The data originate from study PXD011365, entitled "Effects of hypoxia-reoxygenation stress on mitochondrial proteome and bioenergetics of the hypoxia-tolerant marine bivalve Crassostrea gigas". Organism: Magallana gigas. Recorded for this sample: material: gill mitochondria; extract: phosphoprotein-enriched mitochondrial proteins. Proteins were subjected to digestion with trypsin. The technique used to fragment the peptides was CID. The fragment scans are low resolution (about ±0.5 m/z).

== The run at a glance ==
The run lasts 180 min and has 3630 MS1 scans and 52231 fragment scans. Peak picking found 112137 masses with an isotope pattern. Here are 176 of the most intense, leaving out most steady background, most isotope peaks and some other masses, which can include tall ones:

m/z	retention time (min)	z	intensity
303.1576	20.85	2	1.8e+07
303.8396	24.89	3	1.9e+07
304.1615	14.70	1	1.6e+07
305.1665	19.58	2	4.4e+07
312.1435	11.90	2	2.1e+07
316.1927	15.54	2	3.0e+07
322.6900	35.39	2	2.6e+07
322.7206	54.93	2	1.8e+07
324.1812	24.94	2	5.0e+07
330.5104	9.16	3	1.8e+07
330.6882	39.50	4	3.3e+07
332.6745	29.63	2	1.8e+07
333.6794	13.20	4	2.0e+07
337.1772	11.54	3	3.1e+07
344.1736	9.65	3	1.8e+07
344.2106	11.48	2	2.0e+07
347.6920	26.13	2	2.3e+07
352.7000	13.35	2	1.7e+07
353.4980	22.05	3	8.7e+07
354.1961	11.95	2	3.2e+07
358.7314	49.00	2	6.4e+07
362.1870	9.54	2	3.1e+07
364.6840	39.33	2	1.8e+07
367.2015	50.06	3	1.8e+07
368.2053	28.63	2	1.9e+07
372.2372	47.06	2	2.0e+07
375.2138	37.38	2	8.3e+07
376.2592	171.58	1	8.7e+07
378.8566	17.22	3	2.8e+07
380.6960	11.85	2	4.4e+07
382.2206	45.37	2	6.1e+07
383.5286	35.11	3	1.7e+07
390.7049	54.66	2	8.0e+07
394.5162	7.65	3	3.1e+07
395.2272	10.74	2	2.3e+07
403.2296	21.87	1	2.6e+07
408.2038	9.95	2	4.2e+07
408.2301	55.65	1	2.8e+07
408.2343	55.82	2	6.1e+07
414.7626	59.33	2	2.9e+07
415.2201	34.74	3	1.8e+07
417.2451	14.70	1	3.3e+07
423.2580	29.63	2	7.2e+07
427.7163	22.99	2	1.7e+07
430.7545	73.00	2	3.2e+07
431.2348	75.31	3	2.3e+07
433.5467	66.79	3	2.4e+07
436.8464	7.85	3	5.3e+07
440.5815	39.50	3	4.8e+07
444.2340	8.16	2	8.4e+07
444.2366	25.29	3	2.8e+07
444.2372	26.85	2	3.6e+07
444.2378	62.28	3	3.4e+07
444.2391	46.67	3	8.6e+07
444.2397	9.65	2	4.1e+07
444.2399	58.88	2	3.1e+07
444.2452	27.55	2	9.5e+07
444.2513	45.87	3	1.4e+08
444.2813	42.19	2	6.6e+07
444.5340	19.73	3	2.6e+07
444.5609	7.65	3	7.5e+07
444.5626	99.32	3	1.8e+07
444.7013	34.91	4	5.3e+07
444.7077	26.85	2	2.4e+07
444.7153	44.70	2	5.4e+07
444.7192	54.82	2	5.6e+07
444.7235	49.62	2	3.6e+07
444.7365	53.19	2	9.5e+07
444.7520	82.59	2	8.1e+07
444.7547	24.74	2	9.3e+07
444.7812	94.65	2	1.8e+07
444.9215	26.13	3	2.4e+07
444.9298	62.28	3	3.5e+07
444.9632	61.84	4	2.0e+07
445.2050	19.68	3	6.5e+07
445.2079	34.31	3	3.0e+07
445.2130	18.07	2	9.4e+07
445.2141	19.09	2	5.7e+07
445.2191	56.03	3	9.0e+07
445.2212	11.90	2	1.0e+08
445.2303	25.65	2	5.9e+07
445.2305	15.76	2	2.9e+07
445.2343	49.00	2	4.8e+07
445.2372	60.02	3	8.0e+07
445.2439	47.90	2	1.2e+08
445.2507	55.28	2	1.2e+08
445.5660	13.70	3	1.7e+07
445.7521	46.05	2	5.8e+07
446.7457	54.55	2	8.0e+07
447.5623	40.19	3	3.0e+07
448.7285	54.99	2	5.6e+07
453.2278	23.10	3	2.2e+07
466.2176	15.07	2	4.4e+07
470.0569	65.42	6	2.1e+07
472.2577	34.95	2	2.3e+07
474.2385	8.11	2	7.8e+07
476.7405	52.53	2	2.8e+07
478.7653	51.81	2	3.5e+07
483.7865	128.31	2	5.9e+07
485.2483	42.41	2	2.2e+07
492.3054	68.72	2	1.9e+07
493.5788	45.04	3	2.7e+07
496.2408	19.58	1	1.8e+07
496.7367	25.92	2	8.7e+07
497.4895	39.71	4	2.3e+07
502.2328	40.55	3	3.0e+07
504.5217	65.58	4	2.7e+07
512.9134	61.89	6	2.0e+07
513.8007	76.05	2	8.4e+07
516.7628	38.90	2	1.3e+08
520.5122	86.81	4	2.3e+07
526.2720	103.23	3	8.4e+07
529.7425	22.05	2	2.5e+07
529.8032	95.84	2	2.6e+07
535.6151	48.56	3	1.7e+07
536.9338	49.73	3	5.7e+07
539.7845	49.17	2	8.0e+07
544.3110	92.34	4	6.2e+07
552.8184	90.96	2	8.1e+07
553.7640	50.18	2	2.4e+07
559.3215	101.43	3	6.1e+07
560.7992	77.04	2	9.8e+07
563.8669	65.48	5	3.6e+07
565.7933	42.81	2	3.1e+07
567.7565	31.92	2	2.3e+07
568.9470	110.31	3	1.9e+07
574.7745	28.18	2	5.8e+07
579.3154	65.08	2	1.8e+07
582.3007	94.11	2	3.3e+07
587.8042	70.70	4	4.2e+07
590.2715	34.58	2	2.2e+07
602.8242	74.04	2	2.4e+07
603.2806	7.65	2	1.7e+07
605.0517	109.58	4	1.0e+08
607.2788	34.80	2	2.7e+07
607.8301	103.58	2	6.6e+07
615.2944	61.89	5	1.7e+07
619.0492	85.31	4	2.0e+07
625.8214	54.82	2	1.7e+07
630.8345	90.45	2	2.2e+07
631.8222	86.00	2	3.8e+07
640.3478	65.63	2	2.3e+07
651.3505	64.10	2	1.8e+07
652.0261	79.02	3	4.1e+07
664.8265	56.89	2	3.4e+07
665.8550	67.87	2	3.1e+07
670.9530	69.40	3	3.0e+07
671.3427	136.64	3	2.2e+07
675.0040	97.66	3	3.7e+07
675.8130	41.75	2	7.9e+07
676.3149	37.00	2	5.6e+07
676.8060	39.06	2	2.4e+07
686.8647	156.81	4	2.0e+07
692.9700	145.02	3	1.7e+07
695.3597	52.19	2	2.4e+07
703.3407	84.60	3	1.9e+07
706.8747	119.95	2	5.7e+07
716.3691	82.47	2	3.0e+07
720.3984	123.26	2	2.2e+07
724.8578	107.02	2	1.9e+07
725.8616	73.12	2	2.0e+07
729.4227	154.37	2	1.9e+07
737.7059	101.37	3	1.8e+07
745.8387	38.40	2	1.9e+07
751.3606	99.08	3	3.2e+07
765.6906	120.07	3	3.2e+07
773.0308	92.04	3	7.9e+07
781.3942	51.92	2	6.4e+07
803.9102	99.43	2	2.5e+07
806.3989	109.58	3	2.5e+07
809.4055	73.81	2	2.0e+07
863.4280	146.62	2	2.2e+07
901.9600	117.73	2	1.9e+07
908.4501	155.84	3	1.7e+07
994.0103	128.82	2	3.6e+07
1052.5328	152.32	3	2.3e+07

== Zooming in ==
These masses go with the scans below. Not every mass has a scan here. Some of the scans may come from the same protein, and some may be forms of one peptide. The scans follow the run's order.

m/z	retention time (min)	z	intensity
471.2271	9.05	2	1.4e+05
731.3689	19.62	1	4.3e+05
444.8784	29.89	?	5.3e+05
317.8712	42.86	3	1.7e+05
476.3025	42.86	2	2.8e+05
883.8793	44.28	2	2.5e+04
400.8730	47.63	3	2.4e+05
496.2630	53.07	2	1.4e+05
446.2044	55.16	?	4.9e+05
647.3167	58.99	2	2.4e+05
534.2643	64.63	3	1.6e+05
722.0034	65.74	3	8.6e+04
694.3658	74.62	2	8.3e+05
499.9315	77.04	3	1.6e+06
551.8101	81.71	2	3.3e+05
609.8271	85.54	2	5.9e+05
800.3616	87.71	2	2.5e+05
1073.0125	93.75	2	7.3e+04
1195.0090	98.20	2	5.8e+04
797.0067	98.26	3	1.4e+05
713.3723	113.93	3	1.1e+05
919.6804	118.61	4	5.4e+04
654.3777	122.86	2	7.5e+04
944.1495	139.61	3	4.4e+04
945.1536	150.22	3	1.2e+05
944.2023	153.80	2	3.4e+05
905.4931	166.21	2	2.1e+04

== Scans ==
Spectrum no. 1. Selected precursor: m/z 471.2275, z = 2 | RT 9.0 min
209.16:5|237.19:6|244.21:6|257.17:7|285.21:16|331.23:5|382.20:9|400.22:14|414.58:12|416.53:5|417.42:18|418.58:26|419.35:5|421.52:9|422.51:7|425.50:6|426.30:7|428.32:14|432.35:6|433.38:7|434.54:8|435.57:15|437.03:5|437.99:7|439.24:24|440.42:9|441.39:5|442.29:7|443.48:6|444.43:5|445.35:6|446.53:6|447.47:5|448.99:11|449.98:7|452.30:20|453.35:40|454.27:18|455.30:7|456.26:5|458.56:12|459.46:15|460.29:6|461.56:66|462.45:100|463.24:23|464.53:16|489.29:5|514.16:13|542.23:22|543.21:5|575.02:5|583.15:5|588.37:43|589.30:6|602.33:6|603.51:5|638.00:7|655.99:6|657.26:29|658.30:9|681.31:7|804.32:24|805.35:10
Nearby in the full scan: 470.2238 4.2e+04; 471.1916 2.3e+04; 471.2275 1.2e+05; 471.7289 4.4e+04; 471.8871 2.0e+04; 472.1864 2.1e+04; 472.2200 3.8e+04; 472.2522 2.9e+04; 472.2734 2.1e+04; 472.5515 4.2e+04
Assignment: HFDNPPSK
Certainty: firm
Fragment assignments: 331.23 (y3); 428.32 (y4); 542.23 (y5); 657.26 (y6); 804.32 (y7); 285.21 (b2); 400.22 (b3); 514.16 (b4); 382.20 (b3-H2O); 257.17 (a2); 462.45 (prec-H2O++); 543.21 (y5 M+1); 658.30 (y6 M+1); 805.35 (y7 M+1)

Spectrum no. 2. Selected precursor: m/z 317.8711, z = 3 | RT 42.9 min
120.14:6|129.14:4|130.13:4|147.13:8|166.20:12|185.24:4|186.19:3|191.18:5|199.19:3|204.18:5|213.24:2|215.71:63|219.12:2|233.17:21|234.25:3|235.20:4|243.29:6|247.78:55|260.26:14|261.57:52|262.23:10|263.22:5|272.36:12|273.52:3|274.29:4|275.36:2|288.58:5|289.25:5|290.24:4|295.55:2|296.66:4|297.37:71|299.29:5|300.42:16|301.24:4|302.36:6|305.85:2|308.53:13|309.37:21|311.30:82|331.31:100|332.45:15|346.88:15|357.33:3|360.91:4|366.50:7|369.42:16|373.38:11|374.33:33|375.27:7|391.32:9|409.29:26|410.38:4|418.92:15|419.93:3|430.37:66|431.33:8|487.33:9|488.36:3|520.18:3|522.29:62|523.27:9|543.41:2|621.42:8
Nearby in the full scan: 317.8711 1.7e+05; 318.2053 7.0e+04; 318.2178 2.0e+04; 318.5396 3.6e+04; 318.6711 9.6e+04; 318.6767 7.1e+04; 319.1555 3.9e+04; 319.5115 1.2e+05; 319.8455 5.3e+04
Assignment: SHAILVALK
Certainty: firm
Fragment assignments: 147.13 (y1); 260.26 (y2); 331.31 (y3); 166.20 (y3++); 430.37 (y4); 215.71 (y4++); 543.41 (y5); 272.36 (y5++); 409.29 (b4); 522.29 (b5); 261.57 (b5++); 621.42 (b6); 311.30 (b6++); 346.88 (b7++); 129.14 (y1-H2O); 410.38 (b4 M+1); 431.33 (y4 M+1); 523.27 (b5 M+1)

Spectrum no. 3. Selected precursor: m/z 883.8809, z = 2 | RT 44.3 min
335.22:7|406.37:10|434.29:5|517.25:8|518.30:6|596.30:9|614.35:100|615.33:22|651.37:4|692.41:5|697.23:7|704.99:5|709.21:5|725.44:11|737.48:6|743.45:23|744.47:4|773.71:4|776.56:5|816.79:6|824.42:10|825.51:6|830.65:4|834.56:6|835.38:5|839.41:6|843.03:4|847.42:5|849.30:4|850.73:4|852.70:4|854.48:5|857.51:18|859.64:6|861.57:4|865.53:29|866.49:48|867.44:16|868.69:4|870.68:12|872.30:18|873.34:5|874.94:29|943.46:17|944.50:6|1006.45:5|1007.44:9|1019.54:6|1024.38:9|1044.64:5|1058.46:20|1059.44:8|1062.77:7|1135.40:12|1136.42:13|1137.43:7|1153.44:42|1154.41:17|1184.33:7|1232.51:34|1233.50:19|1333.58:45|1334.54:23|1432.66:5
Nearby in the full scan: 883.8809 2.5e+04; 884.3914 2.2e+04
Assignment: YGNVTC(pam)DAEEPGPSEK
Certainty: fair
Fragment assignments: 614.35 (y6); 743.45 (y7); 872.30 (y8); 943.46 (y9); 1058.46 (y10); 1232.51 (y11); 1333.58 (y12); 1432.66 (y13); 335.22 (b3); 434.29 (b4); 709.21 (b6); 824.42 (b7); 1024.38 (b9); 1153.44 (b10); 596.30 (y6-H2O); 725.44 (y7-H2O); 854.48 (y8-H2O); 692.41 (b6-NH3); 1006.45 (b9-H2O); 1007.44 (b9-NH3); 1135.40 (b10-H2O); 1136.42 (b10-NH3); 406.37 (a4); 517.25 (y5 or b5-H2O); 874.94 (prec-H2O++); 615.33 (y6 M+1); 744.47 (y7 M+1); 825.51 (b7 M+1); 873.34 (y8 M+1); 944.50 (y9 M+1); 1059.44 (y10 M+1); 1137.43 (b10-NH3 M+1); 1154.41 (b10 M+1); 1334.54 (y12 M+1)

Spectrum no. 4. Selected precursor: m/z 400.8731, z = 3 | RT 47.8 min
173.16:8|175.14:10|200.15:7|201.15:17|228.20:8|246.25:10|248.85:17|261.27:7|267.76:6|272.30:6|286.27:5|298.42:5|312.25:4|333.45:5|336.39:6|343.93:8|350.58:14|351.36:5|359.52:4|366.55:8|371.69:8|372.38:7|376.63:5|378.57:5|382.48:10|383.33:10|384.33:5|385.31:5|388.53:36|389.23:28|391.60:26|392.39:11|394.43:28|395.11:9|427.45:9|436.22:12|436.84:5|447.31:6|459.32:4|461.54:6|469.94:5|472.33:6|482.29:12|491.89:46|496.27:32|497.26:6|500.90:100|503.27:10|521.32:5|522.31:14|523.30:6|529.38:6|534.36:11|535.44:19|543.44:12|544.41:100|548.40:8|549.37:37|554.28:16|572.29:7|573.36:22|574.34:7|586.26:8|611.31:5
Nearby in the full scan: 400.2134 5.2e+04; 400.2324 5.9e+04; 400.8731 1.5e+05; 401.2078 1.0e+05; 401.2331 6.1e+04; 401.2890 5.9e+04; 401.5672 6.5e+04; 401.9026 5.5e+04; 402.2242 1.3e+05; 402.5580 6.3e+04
Assignment: LSEEFVPHSR
Certainty: firm
Fragment assignments: 175.14 (y1); 496.27 (y4); 248.85 (y4++); 371.69 (y6++); 436.22 (y7++); 500.90 (y8++); 544.41 (y9++); 201.15 (b2); 459.32 (b4); 173.16 (a2); 395.11 (prec-H2O+++); 497.26 (y4 M+1)

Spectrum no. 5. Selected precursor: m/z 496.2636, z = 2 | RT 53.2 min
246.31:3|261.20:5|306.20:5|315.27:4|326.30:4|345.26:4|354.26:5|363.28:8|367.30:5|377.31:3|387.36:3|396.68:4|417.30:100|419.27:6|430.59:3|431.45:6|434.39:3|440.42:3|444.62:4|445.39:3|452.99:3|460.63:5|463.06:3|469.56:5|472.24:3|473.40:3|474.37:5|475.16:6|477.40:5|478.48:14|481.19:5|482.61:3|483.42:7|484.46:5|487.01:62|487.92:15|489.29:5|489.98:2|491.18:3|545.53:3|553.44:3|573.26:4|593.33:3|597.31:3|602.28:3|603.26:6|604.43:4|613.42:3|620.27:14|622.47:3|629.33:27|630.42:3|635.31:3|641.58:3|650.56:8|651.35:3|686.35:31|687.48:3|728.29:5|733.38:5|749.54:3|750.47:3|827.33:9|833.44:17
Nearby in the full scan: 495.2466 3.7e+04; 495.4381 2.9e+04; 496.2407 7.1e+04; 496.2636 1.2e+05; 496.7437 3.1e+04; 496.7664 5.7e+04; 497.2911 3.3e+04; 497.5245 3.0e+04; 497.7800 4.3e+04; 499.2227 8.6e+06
Assignment: SAFGPLGQSK
Certainty: firm
Fragment assignments: 419.27 (y4); 629.33 (y6); 686.35 (y7); 833.44 (y8); 417.30 (y8++); 306.20 (b3); 363.28 (b4); 573.26 (b6); 827.33 (b9-H2O); 487.01 (prec-H2O++); 687.48 (y7 M+1)

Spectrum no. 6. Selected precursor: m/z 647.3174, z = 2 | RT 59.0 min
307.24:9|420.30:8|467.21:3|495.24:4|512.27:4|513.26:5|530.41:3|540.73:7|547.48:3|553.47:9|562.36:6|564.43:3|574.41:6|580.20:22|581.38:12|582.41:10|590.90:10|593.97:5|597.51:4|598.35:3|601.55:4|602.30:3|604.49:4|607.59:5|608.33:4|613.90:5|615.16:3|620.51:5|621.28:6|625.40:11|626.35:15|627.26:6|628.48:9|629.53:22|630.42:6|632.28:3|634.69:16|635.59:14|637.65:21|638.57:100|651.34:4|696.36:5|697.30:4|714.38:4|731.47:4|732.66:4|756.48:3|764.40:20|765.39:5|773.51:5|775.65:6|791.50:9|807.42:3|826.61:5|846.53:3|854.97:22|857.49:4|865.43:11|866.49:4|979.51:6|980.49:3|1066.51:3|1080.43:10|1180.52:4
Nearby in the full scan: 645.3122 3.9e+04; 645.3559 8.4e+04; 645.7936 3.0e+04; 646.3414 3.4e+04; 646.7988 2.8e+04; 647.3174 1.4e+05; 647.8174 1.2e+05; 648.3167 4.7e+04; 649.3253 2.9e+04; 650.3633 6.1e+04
Assignment: IGGSNTLAC(cam)LC(cam)K
Certainty: firm
Fragment assignments: 307.24 (y2); 420.30 (y3); 580.20 (y4); 651.34 (y5); 764.40 (y6); 865.43 (y7); 979.51 (y8); 1066.51 (y9); 1180.52 (y11); 590.90 (y11++); 530.41 (b6); 714.38 (b8); 553.47 (y10-H2O++); 512.27 (b6-H2O); 513.26 (b6-NH3); 625.40 (b7-H2O); 626.35 (b7-NH3); 696.36 (b8-H2O); 857.49 (b9-NH3); 638.57 (prec-H2O++); 627.26 (b7-NH3 M+1); 765.39 (y6 M+1); 866.49 (y7 M+1); 980.49 (y8 M+1)

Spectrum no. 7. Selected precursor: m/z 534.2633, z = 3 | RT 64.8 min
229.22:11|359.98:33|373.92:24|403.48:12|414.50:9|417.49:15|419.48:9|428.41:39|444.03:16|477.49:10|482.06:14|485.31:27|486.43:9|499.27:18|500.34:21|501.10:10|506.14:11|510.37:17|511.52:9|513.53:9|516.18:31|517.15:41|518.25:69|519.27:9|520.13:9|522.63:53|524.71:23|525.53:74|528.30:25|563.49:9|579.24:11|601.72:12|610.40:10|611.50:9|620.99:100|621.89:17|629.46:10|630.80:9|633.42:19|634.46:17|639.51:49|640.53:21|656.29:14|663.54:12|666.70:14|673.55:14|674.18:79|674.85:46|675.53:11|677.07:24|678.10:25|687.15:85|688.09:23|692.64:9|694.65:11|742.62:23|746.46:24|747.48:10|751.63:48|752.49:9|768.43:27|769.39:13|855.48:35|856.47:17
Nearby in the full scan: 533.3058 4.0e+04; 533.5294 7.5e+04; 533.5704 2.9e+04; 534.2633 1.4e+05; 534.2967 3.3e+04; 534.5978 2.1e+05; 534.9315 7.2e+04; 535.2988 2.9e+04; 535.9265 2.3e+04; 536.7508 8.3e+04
Assignment: VEKFEISEEEYAK
Certainty: firm
Fragment assignments: 510.37 (y4); 639.51 (y5); 768.43 (y6); 855.48 (y7); 428.41 (y7++); 687.15 (y11++); 751.63 (y12++); 229.22 (b2); 633.42 (b5); 746.46 (b6); 373.92 (b6++); 417.49 (b7++); 482.06 (b8++); 692.64 (b11++); 640.53 (y5 M+1); 747.48 (b6 M+1); 769.39 (y6 M+1); 856.47 (y7 M+1)

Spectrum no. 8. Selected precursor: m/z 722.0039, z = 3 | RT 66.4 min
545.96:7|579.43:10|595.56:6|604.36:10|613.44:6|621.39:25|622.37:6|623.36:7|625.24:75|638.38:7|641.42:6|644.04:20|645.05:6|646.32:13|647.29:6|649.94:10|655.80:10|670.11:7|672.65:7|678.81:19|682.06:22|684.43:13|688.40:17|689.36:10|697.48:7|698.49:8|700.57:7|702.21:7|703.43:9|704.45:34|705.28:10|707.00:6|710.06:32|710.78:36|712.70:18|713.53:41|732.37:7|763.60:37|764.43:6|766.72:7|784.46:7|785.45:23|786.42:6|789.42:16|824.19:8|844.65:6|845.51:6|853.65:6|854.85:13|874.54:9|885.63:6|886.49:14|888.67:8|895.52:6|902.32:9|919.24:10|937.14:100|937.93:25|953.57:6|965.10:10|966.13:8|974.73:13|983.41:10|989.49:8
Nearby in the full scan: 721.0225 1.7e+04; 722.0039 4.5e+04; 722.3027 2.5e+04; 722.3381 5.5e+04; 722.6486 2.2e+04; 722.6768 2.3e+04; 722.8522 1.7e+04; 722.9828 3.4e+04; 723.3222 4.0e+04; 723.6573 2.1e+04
Assignment: QYPSYYSSQASITPYGSHK
Certainty: firm
Fragment assignments: 789.42 (y7); 902.32 (y8); 989.49 (y9); 638.38 (y12++); 682.06 (y13++); 763.60 (y14++); 937.14 (y17++); 625.24 (y17+++); 579.43 (b10-H2O++); 688.40 (y6 or b12++); 888.67 (y16++ or b16-H2O++)

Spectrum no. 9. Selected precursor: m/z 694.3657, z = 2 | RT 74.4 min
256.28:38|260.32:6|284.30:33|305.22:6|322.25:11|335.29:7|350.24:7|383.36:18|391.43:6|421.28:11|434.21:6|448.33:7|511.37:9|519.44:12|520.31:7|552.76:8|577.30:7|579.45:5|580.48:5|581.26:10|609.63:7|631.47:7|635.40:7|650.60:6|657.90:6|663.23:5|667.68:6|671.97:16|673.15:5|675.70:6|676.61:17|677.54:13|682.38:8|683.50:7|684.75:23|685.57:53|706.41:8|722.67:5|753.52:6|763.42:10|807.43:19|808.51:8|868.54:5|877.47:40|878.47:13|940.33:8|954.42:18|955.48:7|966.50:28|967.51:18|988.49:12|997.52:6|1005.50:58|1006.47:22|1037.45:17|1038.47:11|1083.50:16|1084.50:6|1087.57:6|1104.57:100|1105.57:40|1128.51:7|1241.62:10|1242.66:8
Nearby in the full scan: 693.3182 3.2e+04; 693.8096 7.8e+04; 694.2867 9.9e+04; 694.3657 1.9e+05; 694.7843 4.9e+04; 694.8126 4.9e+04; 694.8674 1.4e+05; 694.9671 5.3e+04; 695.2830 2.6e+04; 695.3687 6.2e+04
Assignment: (cam)-LLVQNQDEMLK
Certainty: fair
Fragment assignments: 260.32 (y2); 391.43 (y3); 520.31 (y4); 635.40 (y5); 763.42 (y6); 877.47 (y7); 1005.50 (y8); 1104.57 (y9); 552.76 (y9++); 284.30 (b2); 383.36 (b3); 511.37 (b4); 753.52 (b6); 868.54 (b7); 997.52 (b8); 1128.51 (b9); 1241.62 (b10); 988.49 (y8-NH3); 1087.57 (y9-NH3); 256.28 (a2); 685.57 (prec-H2O++); 878.47 (y7 M+1); 1006.47 (y8 M+1); 1105.57 (y9 M+1); 1242.66 (b10 M+1)

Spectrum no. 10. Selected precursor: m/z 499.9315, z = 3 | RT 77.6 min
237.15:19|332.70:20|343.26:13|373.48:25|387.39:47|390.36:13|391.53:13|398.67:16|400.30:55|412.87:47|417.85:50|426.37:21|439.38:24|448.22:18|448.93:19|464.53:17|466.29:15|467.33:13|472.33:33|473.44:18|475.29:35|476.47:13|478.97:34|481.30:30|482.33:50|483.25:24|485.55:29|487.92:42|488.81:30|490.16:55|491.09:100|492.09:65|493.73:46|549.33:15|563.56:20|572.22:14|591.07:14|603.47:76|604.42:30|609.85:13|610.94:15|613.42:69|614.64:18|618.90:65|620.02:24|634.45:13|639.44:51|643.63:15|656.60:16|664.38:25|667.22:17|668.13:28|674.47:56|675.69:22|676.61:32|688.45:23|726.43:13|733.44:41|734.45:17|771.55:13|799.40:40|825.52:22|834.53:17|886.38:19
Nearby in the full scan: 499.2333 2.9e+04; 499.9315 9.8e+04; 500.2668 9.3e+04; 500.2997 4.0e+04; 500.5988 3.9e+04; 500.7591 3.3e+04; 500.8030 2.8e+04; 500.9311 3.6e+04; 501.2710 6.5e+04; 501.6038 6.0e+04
Assignment: YKGSLDC(cam)AMVIIK
Certainty: firm
Fragment assignments: 373.48 (y3); 472.33 (y4); 603.47 (y5); 674.47 (y6); 834.53 (y7); 417.85 (y7++); 475.29 (y8++); 668.13 (y12++); 549.33 (b5); 664.38 (b6); 332.70 (b6++); 412.87 (b7++); 448.22 (b8++); 563.56 (b10++); 676.61 (b12++); 604.42 (y5 M+1)

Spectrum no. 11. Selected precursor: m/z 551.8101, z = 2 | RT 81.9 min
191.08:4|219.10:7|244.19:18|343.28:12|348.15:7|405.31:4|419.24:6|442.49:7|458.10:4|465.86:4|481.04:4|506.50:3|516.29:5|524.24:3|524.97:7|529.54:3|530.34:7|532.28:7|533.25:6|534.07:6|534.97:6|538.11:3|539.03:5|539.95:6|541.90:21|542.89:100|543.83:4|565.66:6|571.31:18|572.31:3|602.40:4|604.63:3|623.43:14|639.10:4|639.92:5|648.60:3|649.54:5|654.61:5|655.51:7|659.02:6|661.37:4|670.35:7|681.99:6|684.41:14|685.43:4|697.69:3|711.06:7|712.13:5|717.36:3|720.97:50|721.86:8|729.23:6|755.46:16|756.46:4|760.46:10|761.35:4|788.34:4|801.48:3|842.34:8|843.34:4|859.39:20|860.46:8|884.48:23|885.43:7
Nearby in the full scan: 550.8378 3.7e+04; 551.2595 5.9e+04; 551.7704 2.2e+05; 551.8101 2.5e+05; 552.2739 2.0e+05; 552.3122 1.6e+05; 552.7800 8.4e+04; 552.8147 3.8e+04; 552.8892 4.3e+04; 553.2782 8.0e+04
Assignment: FAEALEVVPK
Certainty: firm
Fragment assignments: 244.19 (y2); 343.28 (y3); 571.31 (y5); 684.41 (y6); 755.46 (y7); 884.48 (y8); 219.10 (b2); 348.15 (b3); 419.24 (b4); 532.28 (b5); 661.37 (b6); 760.46 (b7); 859.39 (b8); 191.08 (a2); 542.89 (prec-H2O++); 572.31 (y5 M+1); 685.43 (y6 M+1); 756.46 (y7 M+1); 761.35 (b7 M+1); 860.46 (b8 M+1); 885.43 (y8 M+1)

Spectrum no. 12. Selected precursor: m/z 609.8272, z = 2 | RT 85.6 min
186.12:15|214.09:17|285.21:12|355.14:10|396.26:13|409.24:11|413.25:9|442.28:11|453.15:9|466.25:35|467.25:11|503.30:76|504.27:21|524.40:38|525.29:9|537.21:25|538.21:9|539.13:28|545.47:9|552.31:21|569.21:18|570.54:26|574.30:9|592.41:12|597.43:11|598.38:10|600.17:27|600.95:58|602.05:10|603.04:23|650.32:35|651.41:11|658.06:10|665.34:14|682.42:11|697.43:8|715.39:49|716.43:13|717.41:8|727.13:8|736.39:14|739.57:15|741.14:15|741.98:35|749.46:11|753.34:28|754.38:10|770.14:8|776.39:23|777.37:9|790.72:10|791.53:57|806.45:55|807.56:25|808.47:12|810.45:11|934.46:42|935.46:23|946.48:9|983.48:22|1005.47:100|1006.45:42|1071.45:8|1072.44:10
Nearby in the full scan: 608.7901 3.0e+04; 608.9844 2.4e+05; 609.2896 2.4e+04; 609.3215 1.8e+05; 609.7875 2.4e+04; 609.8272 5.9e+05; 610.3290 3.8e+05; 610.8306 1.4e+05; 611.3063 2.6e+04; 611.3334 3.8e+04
Assignment: (cam)-GVAGAGVLAGFDK
Certainty: tentative
Fragment assignments: 409.24 (y3); 466.25 (y4); 537.21 (y5); 650.32 (y6); 749.46 (y7); 806.45 (y8); 934.46 (y10); 1005.47 (y11); 503.30 (y11++); 214.09 (b2); 285.21 (b3); 413.25 (b5); 569.21 (b7); 682.42 (b8); 753.34 (b9); 810.45 (b10); 1072.44 (b12); 186.12 (a2); 600.95 (prec-H2O++); 467.25 (y4 M+1); 538.21 (y5 M+1); 651.41 (y6 M+1); 754.38 (b9 M+1); 807.56 (y8 M+1); 935.46 (y10 M+1); 1006.45 (y11 M+1)

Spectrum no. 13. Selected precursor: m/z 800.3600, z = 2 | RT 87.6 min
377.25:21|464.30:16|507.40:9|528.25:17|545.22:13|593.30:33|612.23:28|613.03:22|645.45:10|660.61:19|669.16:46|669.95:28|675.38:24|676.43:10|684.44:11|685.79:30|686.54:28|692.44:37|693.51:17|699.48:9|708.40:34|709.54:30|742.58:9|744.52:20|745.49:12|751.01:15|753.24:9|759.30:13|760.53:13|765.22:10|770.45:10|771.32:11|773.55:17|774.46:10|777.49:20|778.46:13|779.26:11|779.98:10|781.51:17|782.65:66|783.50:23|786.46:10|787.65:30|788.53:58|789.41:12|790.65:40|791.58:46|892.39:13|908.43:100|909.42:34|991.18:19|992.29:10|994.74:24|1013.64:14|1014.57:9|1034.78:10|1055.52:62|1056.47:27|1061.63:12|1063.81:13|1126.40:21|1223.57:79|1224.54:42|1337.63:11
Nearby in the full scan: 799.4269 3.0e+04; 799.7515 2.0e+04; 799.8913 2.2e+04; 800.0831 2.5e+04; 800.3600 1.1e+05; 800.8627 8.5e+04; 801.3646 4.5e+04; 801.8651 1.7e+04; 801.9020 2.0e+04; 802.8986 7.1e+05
Assignment: FDNPAFLSDESTEK
Certainty: firm
Fragment assignments: 464.30 (y4); 593.30 (y5); 708.40 (y6); 908.43 (y8); 1055.52 (y9); 1337.63 (y12); 669.16 (y12++); 545.22 (b5); 692.44 (b6); 892.39 (b8); 528.25 (b5-NH3); 675.38 (b6-NH3); 377.25 (y3 or b3); 1223.57 (y11 or b11); 791.58 (prec-H2O++); 676.43 (b6-NH3 M+1); 693.51 (b6 M+1); 909.42 (y8 M+1); 1056.47 (y9 M+1)

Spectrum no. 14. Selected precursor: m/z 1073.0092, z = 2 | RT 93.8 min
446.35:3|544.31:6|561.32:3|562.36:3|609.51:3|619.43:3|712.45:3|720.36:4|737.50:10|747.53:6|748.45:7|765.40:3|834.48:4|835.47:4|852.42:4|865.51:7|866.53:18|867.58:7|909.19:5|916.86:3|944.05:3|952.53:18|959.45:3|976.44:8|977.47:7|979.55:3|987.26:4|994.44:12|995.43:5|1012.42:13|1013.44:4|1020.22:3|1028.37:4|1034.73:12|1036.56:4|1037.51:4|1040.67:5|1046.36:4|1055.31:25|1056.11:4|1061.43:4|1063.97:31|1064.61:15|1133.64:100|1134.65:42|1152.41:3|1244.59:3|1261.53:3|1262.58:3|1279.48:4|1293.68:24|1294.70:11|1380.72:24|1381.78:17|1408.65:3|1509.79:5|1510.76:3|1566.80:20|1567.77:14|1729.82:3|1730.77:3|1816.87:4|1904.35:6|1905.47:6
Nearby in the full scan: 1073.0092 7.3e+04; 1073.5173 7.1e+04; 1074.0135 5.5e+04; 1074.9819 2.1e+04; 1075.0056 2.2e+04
Assignment: QISSYGESC(cam)PGLEQYSIVK
Certainty: firm
Fragment assignments: 446.35 (y4); 609.51 (y5); 737.50 (y6); 866.53 (y7); 979.55 (y8); 1036.56 (y9); 1133.64 (y10); 1293.68 (y11); 1380.72 (y12); 1509.79 (y13); 1566.80 (y14); 1729.82 (y15); 865.51 (y15++); 1816.87 (y16); 909.19 (y16++); 952.53 (y17++); 765.40 (b7); 852.42 (b8); 1012.42 (b9); 1279.48 (b12); 1408.65 (b13); 720.36 (y6-NH3); 561.32 (b5-H2O); 619.43 (b6-NH3); 748.45 (b7-NH3); 834.48 (b8-H2O); 994.44 (b9-H2O); 1261.53 (b12-H2O); 1063.97 (prec-H2O++); 867.58 (y7 M+1); 1013.44 (b9 M+1); 1134.65 (y10 M+1); 1294.70 (y11 M+1); 1381.78 (y12 M+1); 1510.76 (y13 M+1); 1567.77 (y14 M+1); 1730.77 (y15 M+1)

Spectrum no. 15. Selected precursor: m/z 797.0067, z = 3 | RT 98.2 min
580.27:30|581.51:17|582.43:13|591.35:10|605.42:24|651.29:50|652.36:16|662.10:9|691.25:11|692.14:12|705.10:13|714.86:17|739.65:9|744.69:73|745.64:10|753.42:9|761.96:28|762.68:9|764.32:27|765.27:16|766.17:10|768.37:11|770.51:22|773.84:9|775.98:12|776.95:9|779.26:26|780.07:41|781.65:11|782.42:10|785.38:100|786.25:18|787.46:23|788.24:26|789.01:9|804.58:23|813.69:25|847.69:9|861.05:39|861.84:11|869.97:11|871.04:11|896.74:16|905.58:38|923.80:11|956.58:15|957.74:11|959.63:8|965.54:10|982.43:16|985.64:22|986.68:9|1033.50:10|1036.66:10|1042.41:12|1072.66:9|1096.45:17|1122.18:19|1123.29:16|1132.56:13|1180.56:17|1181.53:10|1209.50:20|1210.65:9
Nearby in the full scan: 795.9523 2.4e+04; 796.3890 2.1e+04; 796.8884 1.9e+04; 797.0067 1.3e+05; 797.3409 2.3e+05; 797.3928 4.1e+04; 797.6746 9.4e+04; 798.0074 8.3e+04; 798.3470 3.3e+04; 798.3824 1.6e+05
Relative to scan 6, the neutral mass is about 1095.38 Da heavier. Shared peaks include scan 6's y4, y5 and y11.
Assignment: EGIC(cam)GSC(cam)SMNIGGSNTLAC(cam)LC(cam)K
Certainty: good
Fragment assignments: 580.27 (y4); 651.29 (y5); 1180.56 (y11); 965.54 (y18++); 982.43 (b9); 1096.45 (b10); 1209.50 (b11); 605.42 (b11++); 869.97 (b17++); 905.58 (b18++); 985.64 (b19++); 861.05 (b17-H2O++); 764.32 (b7 or y6); 813.69 (y15++ or b16++); 652.36 (y5 M+1); 1181.53 (y11 M+1); 1210.65 (b11 M+1)

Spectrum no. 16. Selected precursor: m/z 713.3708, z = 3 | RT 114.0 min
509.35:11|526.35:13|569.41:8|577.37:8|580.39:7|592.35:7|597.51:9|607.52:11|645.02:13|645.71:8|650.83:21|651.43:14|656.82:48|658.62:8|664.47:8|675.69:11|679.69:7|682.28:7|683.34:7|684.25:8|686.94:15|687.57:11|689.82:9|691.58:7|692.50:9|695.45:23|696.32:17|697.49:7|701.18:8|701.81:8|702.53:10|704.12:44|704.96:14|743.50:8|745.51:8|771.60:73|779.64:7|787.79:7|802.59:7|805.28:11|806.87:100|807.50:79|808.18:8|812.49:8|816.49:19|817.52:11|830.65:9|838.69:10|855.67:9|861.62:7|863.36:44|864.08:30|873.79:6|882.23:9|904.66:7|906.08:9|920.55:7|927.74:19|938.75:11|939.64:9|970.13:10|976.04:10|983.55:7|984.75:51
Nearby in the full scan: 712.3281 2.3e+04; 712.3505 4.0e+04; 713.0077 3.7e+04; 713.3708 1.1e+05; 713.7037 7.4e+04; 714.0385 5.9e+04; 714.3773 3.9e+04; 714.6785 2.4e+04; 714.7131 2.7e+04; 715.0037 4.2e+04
Assignment: AVNQIAGALFTIHGPGDVSDR
Certainty: firm
Fragment assignments: 577.37 (y11++); 650.83 (y12++); 771.60 (y15++); 806.87 (y16++); 863.36 (y17++); 927.74 (y18++); 984.75 (y19++); 656.82 (y19+++); 526.35 (b5); 597.51 (b6); 580.39 (b6-NH3)

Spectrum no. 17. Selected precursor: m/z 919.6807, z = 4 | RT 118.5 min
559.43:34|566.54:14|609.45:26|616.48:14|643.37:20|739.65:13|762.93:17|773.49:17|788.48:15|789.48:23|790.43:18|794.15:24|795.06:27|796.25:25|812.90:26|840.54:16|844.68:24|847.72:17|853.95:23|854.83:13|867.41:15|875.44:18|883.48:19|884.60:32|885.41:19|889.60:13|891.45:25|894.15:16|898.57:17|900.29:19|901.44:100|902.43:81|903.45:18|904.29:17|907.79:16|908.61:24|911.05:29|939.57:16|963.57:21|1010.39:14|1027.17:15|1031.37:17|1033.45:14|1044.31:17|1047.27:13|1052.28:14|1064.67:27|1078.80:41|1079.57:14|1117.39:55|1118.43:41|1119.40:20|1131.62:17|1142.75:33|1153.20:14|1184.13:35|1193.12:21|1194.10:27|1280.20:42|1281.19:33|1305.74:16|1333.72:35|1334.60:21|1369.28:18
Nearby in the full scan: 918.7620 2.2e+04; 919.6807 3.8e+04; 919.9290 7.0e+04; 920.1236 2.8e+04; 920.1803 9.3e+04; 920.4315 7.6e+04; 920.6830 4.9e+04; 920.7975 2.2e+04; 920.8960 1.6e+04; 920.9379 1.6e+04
Assignment: RPFGVGLLVAGYDDQGPHIYQTC(pam)PSANYYDC(cam)K
Certainty: tentative
Fragment assignments: 1117.39 (y9); 559.43 (y9++); 1044.31 (y17++); 1333.72 (y22++); 1369.28 (y23++); 840.54 (b8); 939.57 (b9); 795.06 (b15++); 1078.80 (b20++); 1142.75 (b21++); 1193.12 (b22++); 1280.20 (b23++); 1184.13 (b22-H2O++); 1118.43 (y9 M+1)

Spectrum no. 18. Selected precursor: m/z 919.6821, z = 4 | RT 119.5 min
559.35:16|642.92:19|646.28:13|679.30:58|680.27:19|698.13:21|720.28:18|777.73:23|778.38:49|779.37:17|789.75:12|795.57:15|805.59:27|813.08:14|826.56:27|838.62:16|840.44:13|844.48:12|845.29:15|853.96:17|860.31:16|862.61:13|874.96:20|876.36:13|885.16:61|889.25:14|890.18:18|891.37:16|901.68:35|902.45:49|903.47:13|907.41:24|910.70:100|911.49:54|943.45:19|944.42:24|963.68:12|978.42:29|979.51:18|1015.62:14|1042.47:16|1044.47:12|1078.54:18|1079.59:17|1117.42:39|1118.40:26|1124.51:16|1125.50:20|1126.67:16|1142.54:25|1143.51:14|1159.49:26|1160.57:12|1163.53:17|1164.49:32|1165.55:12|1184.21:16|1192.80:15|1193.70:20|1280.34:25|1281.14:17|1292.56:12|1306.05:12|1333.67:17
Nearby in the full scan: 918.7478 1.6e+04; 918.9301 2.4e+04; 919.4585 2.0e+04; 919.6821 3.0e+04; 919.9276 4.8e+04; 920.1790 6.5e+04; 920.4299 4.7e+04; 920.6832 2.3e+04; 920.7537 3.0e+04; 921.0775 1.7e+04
Assignment: RPFGVGLLVAGYDDQGPHIYQTC(pam)PSANYYDC(cam)K
Certainty: tentative
Fragment assignments: 1117.42 (y9); 1044.47 (y17++); 1333.67 (y22++); 840.44 (b8); 1078.54 (b20++); 1142.54 (b21++); 1280.34 (b23++); 845.29 (y6-NH3); 1118.40 (y9 M+1)

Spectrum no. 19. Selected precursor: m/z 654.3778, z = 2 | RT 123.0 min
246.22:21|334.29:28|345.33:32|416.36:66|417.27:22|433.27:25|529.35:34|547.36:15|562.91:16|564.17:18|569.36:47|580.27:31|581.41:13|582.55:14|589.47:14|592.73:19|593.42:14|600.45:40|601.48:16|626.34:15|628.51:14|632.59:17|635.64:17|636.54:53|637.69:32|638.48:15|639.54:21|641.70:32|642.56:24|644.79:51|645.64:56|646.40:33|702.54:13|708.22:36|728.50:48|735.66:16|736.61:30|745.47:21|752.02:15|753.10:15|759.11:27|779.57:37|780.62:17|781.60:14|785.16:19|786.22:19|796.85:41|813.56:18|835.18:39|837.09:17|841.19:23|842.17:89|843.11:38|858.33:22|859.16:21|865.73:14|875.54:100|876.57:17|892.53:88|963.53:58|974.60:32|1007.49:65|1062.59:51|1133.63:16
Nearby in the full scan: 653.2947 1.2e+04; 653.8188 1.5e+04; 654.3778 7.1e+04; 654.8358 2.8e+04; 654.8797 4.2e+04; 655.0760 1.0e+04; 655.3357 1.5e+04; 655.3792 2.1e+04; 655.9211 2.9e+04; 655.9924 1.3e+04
Assignment: GLYVFQALAVAR
Certainty: firm
Fragment assignments: 246.22 (y2); 345.33 (y3); 416.36 (y4); 529.35 (y5); 600.45 (y6); 728.50 (y7); 875.54 (y8); 974.60 (y9); 569.36 (y10++); 334.29 (b3); 433.27 (b4); 580.27 (b5); 779.57 (b7); 892.53 (b8); 963.53 (b9); 1062.59 (b10); 1133.63 (b11); 645.64 (prec-H2O++); 417.27 (y4 M+1); 581.41 (b5 M+1); 601.48 (y6 M+1); 780.62 (b7 M+1); 876.57 (y8 M+1)

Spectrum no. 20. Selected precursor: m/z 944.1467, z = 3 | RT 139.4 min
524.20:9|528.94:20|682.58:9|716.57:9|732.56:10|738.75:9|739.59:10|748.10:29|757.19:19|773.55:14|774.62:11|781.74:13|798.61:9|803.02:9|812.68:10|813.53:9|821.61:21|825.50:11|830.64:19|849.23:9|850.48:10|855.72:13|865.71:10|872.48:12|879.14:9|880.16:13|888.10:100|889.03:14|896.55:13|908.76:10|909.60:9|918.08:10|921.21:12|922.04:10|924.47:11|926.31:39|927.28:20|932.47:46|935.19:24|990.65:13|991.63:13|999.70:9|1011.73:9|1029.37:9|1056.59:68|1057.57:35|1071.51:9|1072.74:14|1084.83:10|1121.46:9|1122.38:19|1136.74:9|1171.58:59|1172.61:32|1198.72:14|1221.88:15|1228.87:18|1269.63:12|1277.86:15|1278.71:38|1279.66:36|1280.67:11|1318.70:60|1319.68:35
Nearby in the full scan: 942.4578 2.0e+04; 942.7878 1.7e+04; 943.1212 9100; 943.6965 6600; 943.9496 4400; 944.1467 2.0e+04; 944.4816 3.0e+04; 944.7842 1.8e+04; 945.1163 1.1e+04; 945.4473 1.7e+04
Assignment: VAANKPDELGDTSTLFDPSVVDAIVEK
Certainty: good
Fragment assignments: 773.55 (y7); 872.48 (y8); 1056.59 (y10); 528.94 (y10++); 1171.58 (y11); 1318.70 (y12); 716.57 (y13++); 825.50 (b8); 757.19 (b15++); 830.64 (b16++); 888.10 (b17++); 1136.74 (b22++); 1228.87 (b24++); 1057.57 (y10 M+1); 1172.61 (y11 M+1); 1319.68 (y12 M+1)

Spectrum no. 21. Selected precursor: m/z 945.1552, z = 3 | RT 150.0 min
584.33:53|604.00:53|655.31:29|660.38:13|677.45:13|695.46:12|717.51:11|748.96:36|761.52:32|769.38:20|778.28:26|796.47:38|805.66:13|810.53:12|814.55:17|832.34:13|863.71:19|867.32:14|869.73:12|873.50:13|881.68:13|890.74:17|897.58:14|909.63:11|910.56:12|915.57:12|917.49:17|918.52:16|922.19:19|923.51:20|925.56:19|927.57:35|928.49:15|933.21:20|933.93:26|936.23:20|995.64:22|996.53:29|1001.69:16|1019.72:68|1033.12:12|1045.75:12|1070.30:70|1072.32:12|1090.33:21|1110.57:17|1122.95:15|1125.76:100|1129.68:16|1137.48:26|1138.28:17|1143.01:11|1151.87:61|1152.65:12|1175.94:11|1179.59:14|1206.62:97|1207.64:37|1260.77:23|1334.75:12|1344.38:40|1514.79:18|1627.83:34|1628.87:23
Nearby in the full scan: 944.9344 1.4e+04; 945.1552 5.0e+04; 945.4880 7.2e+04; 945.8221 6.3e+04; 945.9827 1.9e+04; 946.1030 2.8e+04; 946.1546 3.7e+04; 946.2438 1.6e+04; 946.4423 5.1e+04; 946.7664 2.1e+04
Assignment: SLLSMYTPSQASTFLPIVQNAPNPEK
Certainty: firm
Fragment assignments: 584.33 (y5); 655.31 (y6); 769.38 (y7); 897.58 (y8); 996.53 (y9); 1206.62 (y11); 604.00 (y11++); 660.38 (y12++); 863.71 (y16++); 927.57 (y17++); 1019.72 (y19++); 1070.30 (y20++); 1151.87 (y21++); 1260.77 (y23++); 695.46 (b6); 796.47 (b7); 1179.59 (b11); 1514.79 (b14); 1627.83 (b15); 814.55 (b15++); 1033.12 (b19++); 1090.33 (b20++); 1125.76 (b21++); 1344.38 (b25++); 677.45 (b6-H2O); 748.96 (b14-H2O++); 805.66 (b15-H2O++); 910.56 (b17-H2O++); 1207.64 (y11 M+1); 1628.87 (b15 M+1)

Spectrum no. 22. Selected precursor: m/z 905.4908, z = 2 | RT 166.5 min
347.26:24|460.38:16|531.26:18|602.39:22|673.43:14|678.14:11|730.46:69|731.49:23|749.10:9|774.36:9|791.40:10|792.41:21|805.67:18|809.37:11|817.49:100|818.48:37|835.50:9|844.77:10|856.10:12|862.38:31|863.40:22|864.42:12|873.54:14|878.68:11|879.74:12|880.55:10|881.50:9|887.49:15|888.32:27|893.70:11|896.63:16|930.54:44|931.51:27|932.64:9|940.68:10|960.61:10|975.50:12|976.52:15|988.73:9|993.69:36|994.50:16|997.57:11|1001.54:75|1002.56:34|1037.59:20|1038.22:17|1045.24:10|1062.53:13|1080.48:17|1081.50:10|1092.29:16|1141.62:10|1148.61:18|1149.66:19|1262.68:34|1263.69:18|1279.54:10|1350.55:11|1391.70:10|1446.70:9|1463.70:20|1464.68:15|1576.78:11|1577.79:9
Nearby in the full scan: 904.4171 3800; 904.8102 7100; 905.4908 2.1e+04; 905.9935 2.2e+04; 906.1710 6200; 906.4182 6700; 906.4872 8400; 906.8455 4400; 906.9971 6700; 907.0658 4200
Assignment: LSFAENFALSGAAAIISK
Certainty: firm
Fragment assignments: 347.26 (y3); 460.38 (y4); 531.26 (y5); 602.39 (y6); 673.43 (y7); 730.46 (y8); 817.49 (y9); 930.54 (y10); 1001.54 (y11); 1148.61 (y12); 1262.68 (y13); 1391.70 (y14); 805.67 (y16++); 809.37 (b7); 1080.48 (b10); 1279.54 (b13); 1350.55 (b14); 1463.70 (b15); 1576.78 (b16); 791.40 (b7-H2O); 792.41 (b7-NH3); 862.38 (b8-H2O); 975.50 (b9-H2O); 976.52 (b9-NH3); 1062.53 (b10-H2O); 1446.70 (b15-NH3); 896.63 (prec-H2O++); 731.49 (y8 M+1); 818.48 (y9 M+1); 931.51 (y10 M+1); 1002.56 (y11 M+1); 1081.50 (b10 M+1); 1263.69 (y13 M+1); 1464.68 (b15 M+1); 1577.79 (b16 M+1)

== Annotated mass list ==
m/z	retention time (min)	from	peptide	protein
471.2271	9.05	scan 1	HFDNPPSK	Membrane-associated protein Hem (A0A8W8N5M6)
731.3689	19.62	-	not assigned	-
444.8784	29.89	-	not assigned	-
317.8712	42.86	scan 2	SHAILVALK	Proteasome subunit alpha type (A0A8W8J9B0)
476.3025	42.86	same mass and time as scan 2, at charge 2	SHAILVALK	Proteasome subunit alpha type (A0A8W8J9B0)
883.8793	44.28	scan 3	YGNVTC(pam)DAEEPGPSEK (uncertain)	Fascin (A0A8W8NIX7), if the peptide is right
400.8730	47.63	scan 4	LSEEFVPHSR	Membrane-associated protein Hem (A0A8W8N5M6)
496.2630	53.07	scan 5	SAFGPLGQSK	T-complex protein 1 subunit theta (K1R0S3)
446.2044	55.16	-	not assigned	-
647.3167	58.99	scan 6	IGGSNTLAC(cam)LC(cam)K	Succinate dehydrogenase [ubiquinone] iron-sulfur subunit, mitochondrial (A0A8W8KI85)
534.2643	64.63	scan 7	VEKFEISEEEYAK	CAP-Gly domain-containing protein (A0A8W8I984)
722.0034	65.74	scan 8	QYPSYYSSQASITPYGSHK	Uncharacterized protein (K1QMR1)
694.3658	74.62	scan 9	(cam)-LLVQNQDEMLK (uncertain)	ADP/ATP translocase (K1R0Y9), if the peptide is right
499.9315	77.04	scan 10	YKGSLDC(cam)AMVIIK	ADP/ATP translocase (K1R0Y9)
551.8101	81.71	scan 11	FAEALEVVPK	T-complex protein 1 subunit theta (K1R0S3)
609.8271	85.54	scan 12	(cam)-GVAGAGVLAGFDK (only a guess)	ADP/ATP translocase (K1R0Y9), if the peptide is right
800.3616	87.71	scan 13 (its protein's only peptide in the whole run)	FDNPAFLSDESTEK	Uncharacterized protein (A0A8W8MHB8) (rests on one peptide)
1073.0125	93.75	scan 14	QISSYGESC(cam)PGLEQYSIVK	T-complex protein 1 subunit theta (K1R0S3)
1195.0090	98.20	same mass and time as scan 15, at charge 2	EGIC(cam)GSC(cam)SMNIGGSNTLAC(cam)LC(cam)K	Succinate dehydrogenase [ubiquinone] iron-sulfur subunit, mitochondrial (A0A8W8KI85)
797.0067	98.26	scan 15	EGIC(cam)GSC(cam)SMNIGGSNTLAC(cam)LC(cam)K	Succinate dehydrogenase [ubiquinone] iron-sulfur subunit, mitochondrial (A0A8W8KI85)
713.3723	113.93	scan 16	AVNQIAGALFTIHGPGDVSDR	Membrane-associated protein Hem (A0A8W8N5M6)
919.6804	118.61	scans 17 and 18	RPFGVGLLVAGYDDQGPHIYQTC(pam)PSANYYDC(cam)K (only a guess)	Proteasome subunit alpha type (A0A8W8J9B0), if the peptide is right
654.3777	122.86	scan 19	GLYVFQALAVAR	Membrane-associated protein Hem (A0A8W8N5M6)
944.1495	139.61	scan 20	VAANKPDELGDTSTLFDPSVVDAIVEK	Acetyl-coenzyme A synthetase (A0A8W8HUC6)
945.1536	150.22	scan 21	SLLSMYTPSQASTFLPIVQNAPNPEK	Uncharacterized protein (K1QMR1)
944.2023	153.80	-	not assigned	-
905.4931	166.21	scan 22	LSFAENFALSGAAAIISK	ADP/ATP translocase (K1R0Y9)

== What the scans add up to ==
- Scans 1, 4, 16 and 19: 4 peptides of Membrane-associated protein Hem (A0A8W8N5M6, Magallana gigas). These scans cover residues 226-235, 403-414, 423-430 and 1100-1120 of its 1195 residues.
- Scans 5, 11 and 14: 3 peptides of T-complex protein 1 subunit theta (CGI_10002375, K1R0S3, Magallana gigas). These scans cover residues 43-52 and 642-670 of its 764 residues.
- Scans 6 and 15: 2 peptides of Succinate dehydrogenase [ubiquinone] iron-sulfur subunit, mitochondrial (A0A8W8KI85, Magallana gigas). These scans cover residues 94-115 of its 285 residues.
- Scans 8 and 21: 2 peptides of Uncharacterized protein (CGI_10022757, K1QMR1, Magallana gigas). These scans cover residues 25-69 of its 149 residues.
- Scans 10 and 22: 2 peptides of ADP/ATP translocase (CGI_10025401, K1R0Y9, Magallana gigas). These scans cover residues 6-23 and 249-261 of its 306 residues. Scans 9 and 12 may belong here too.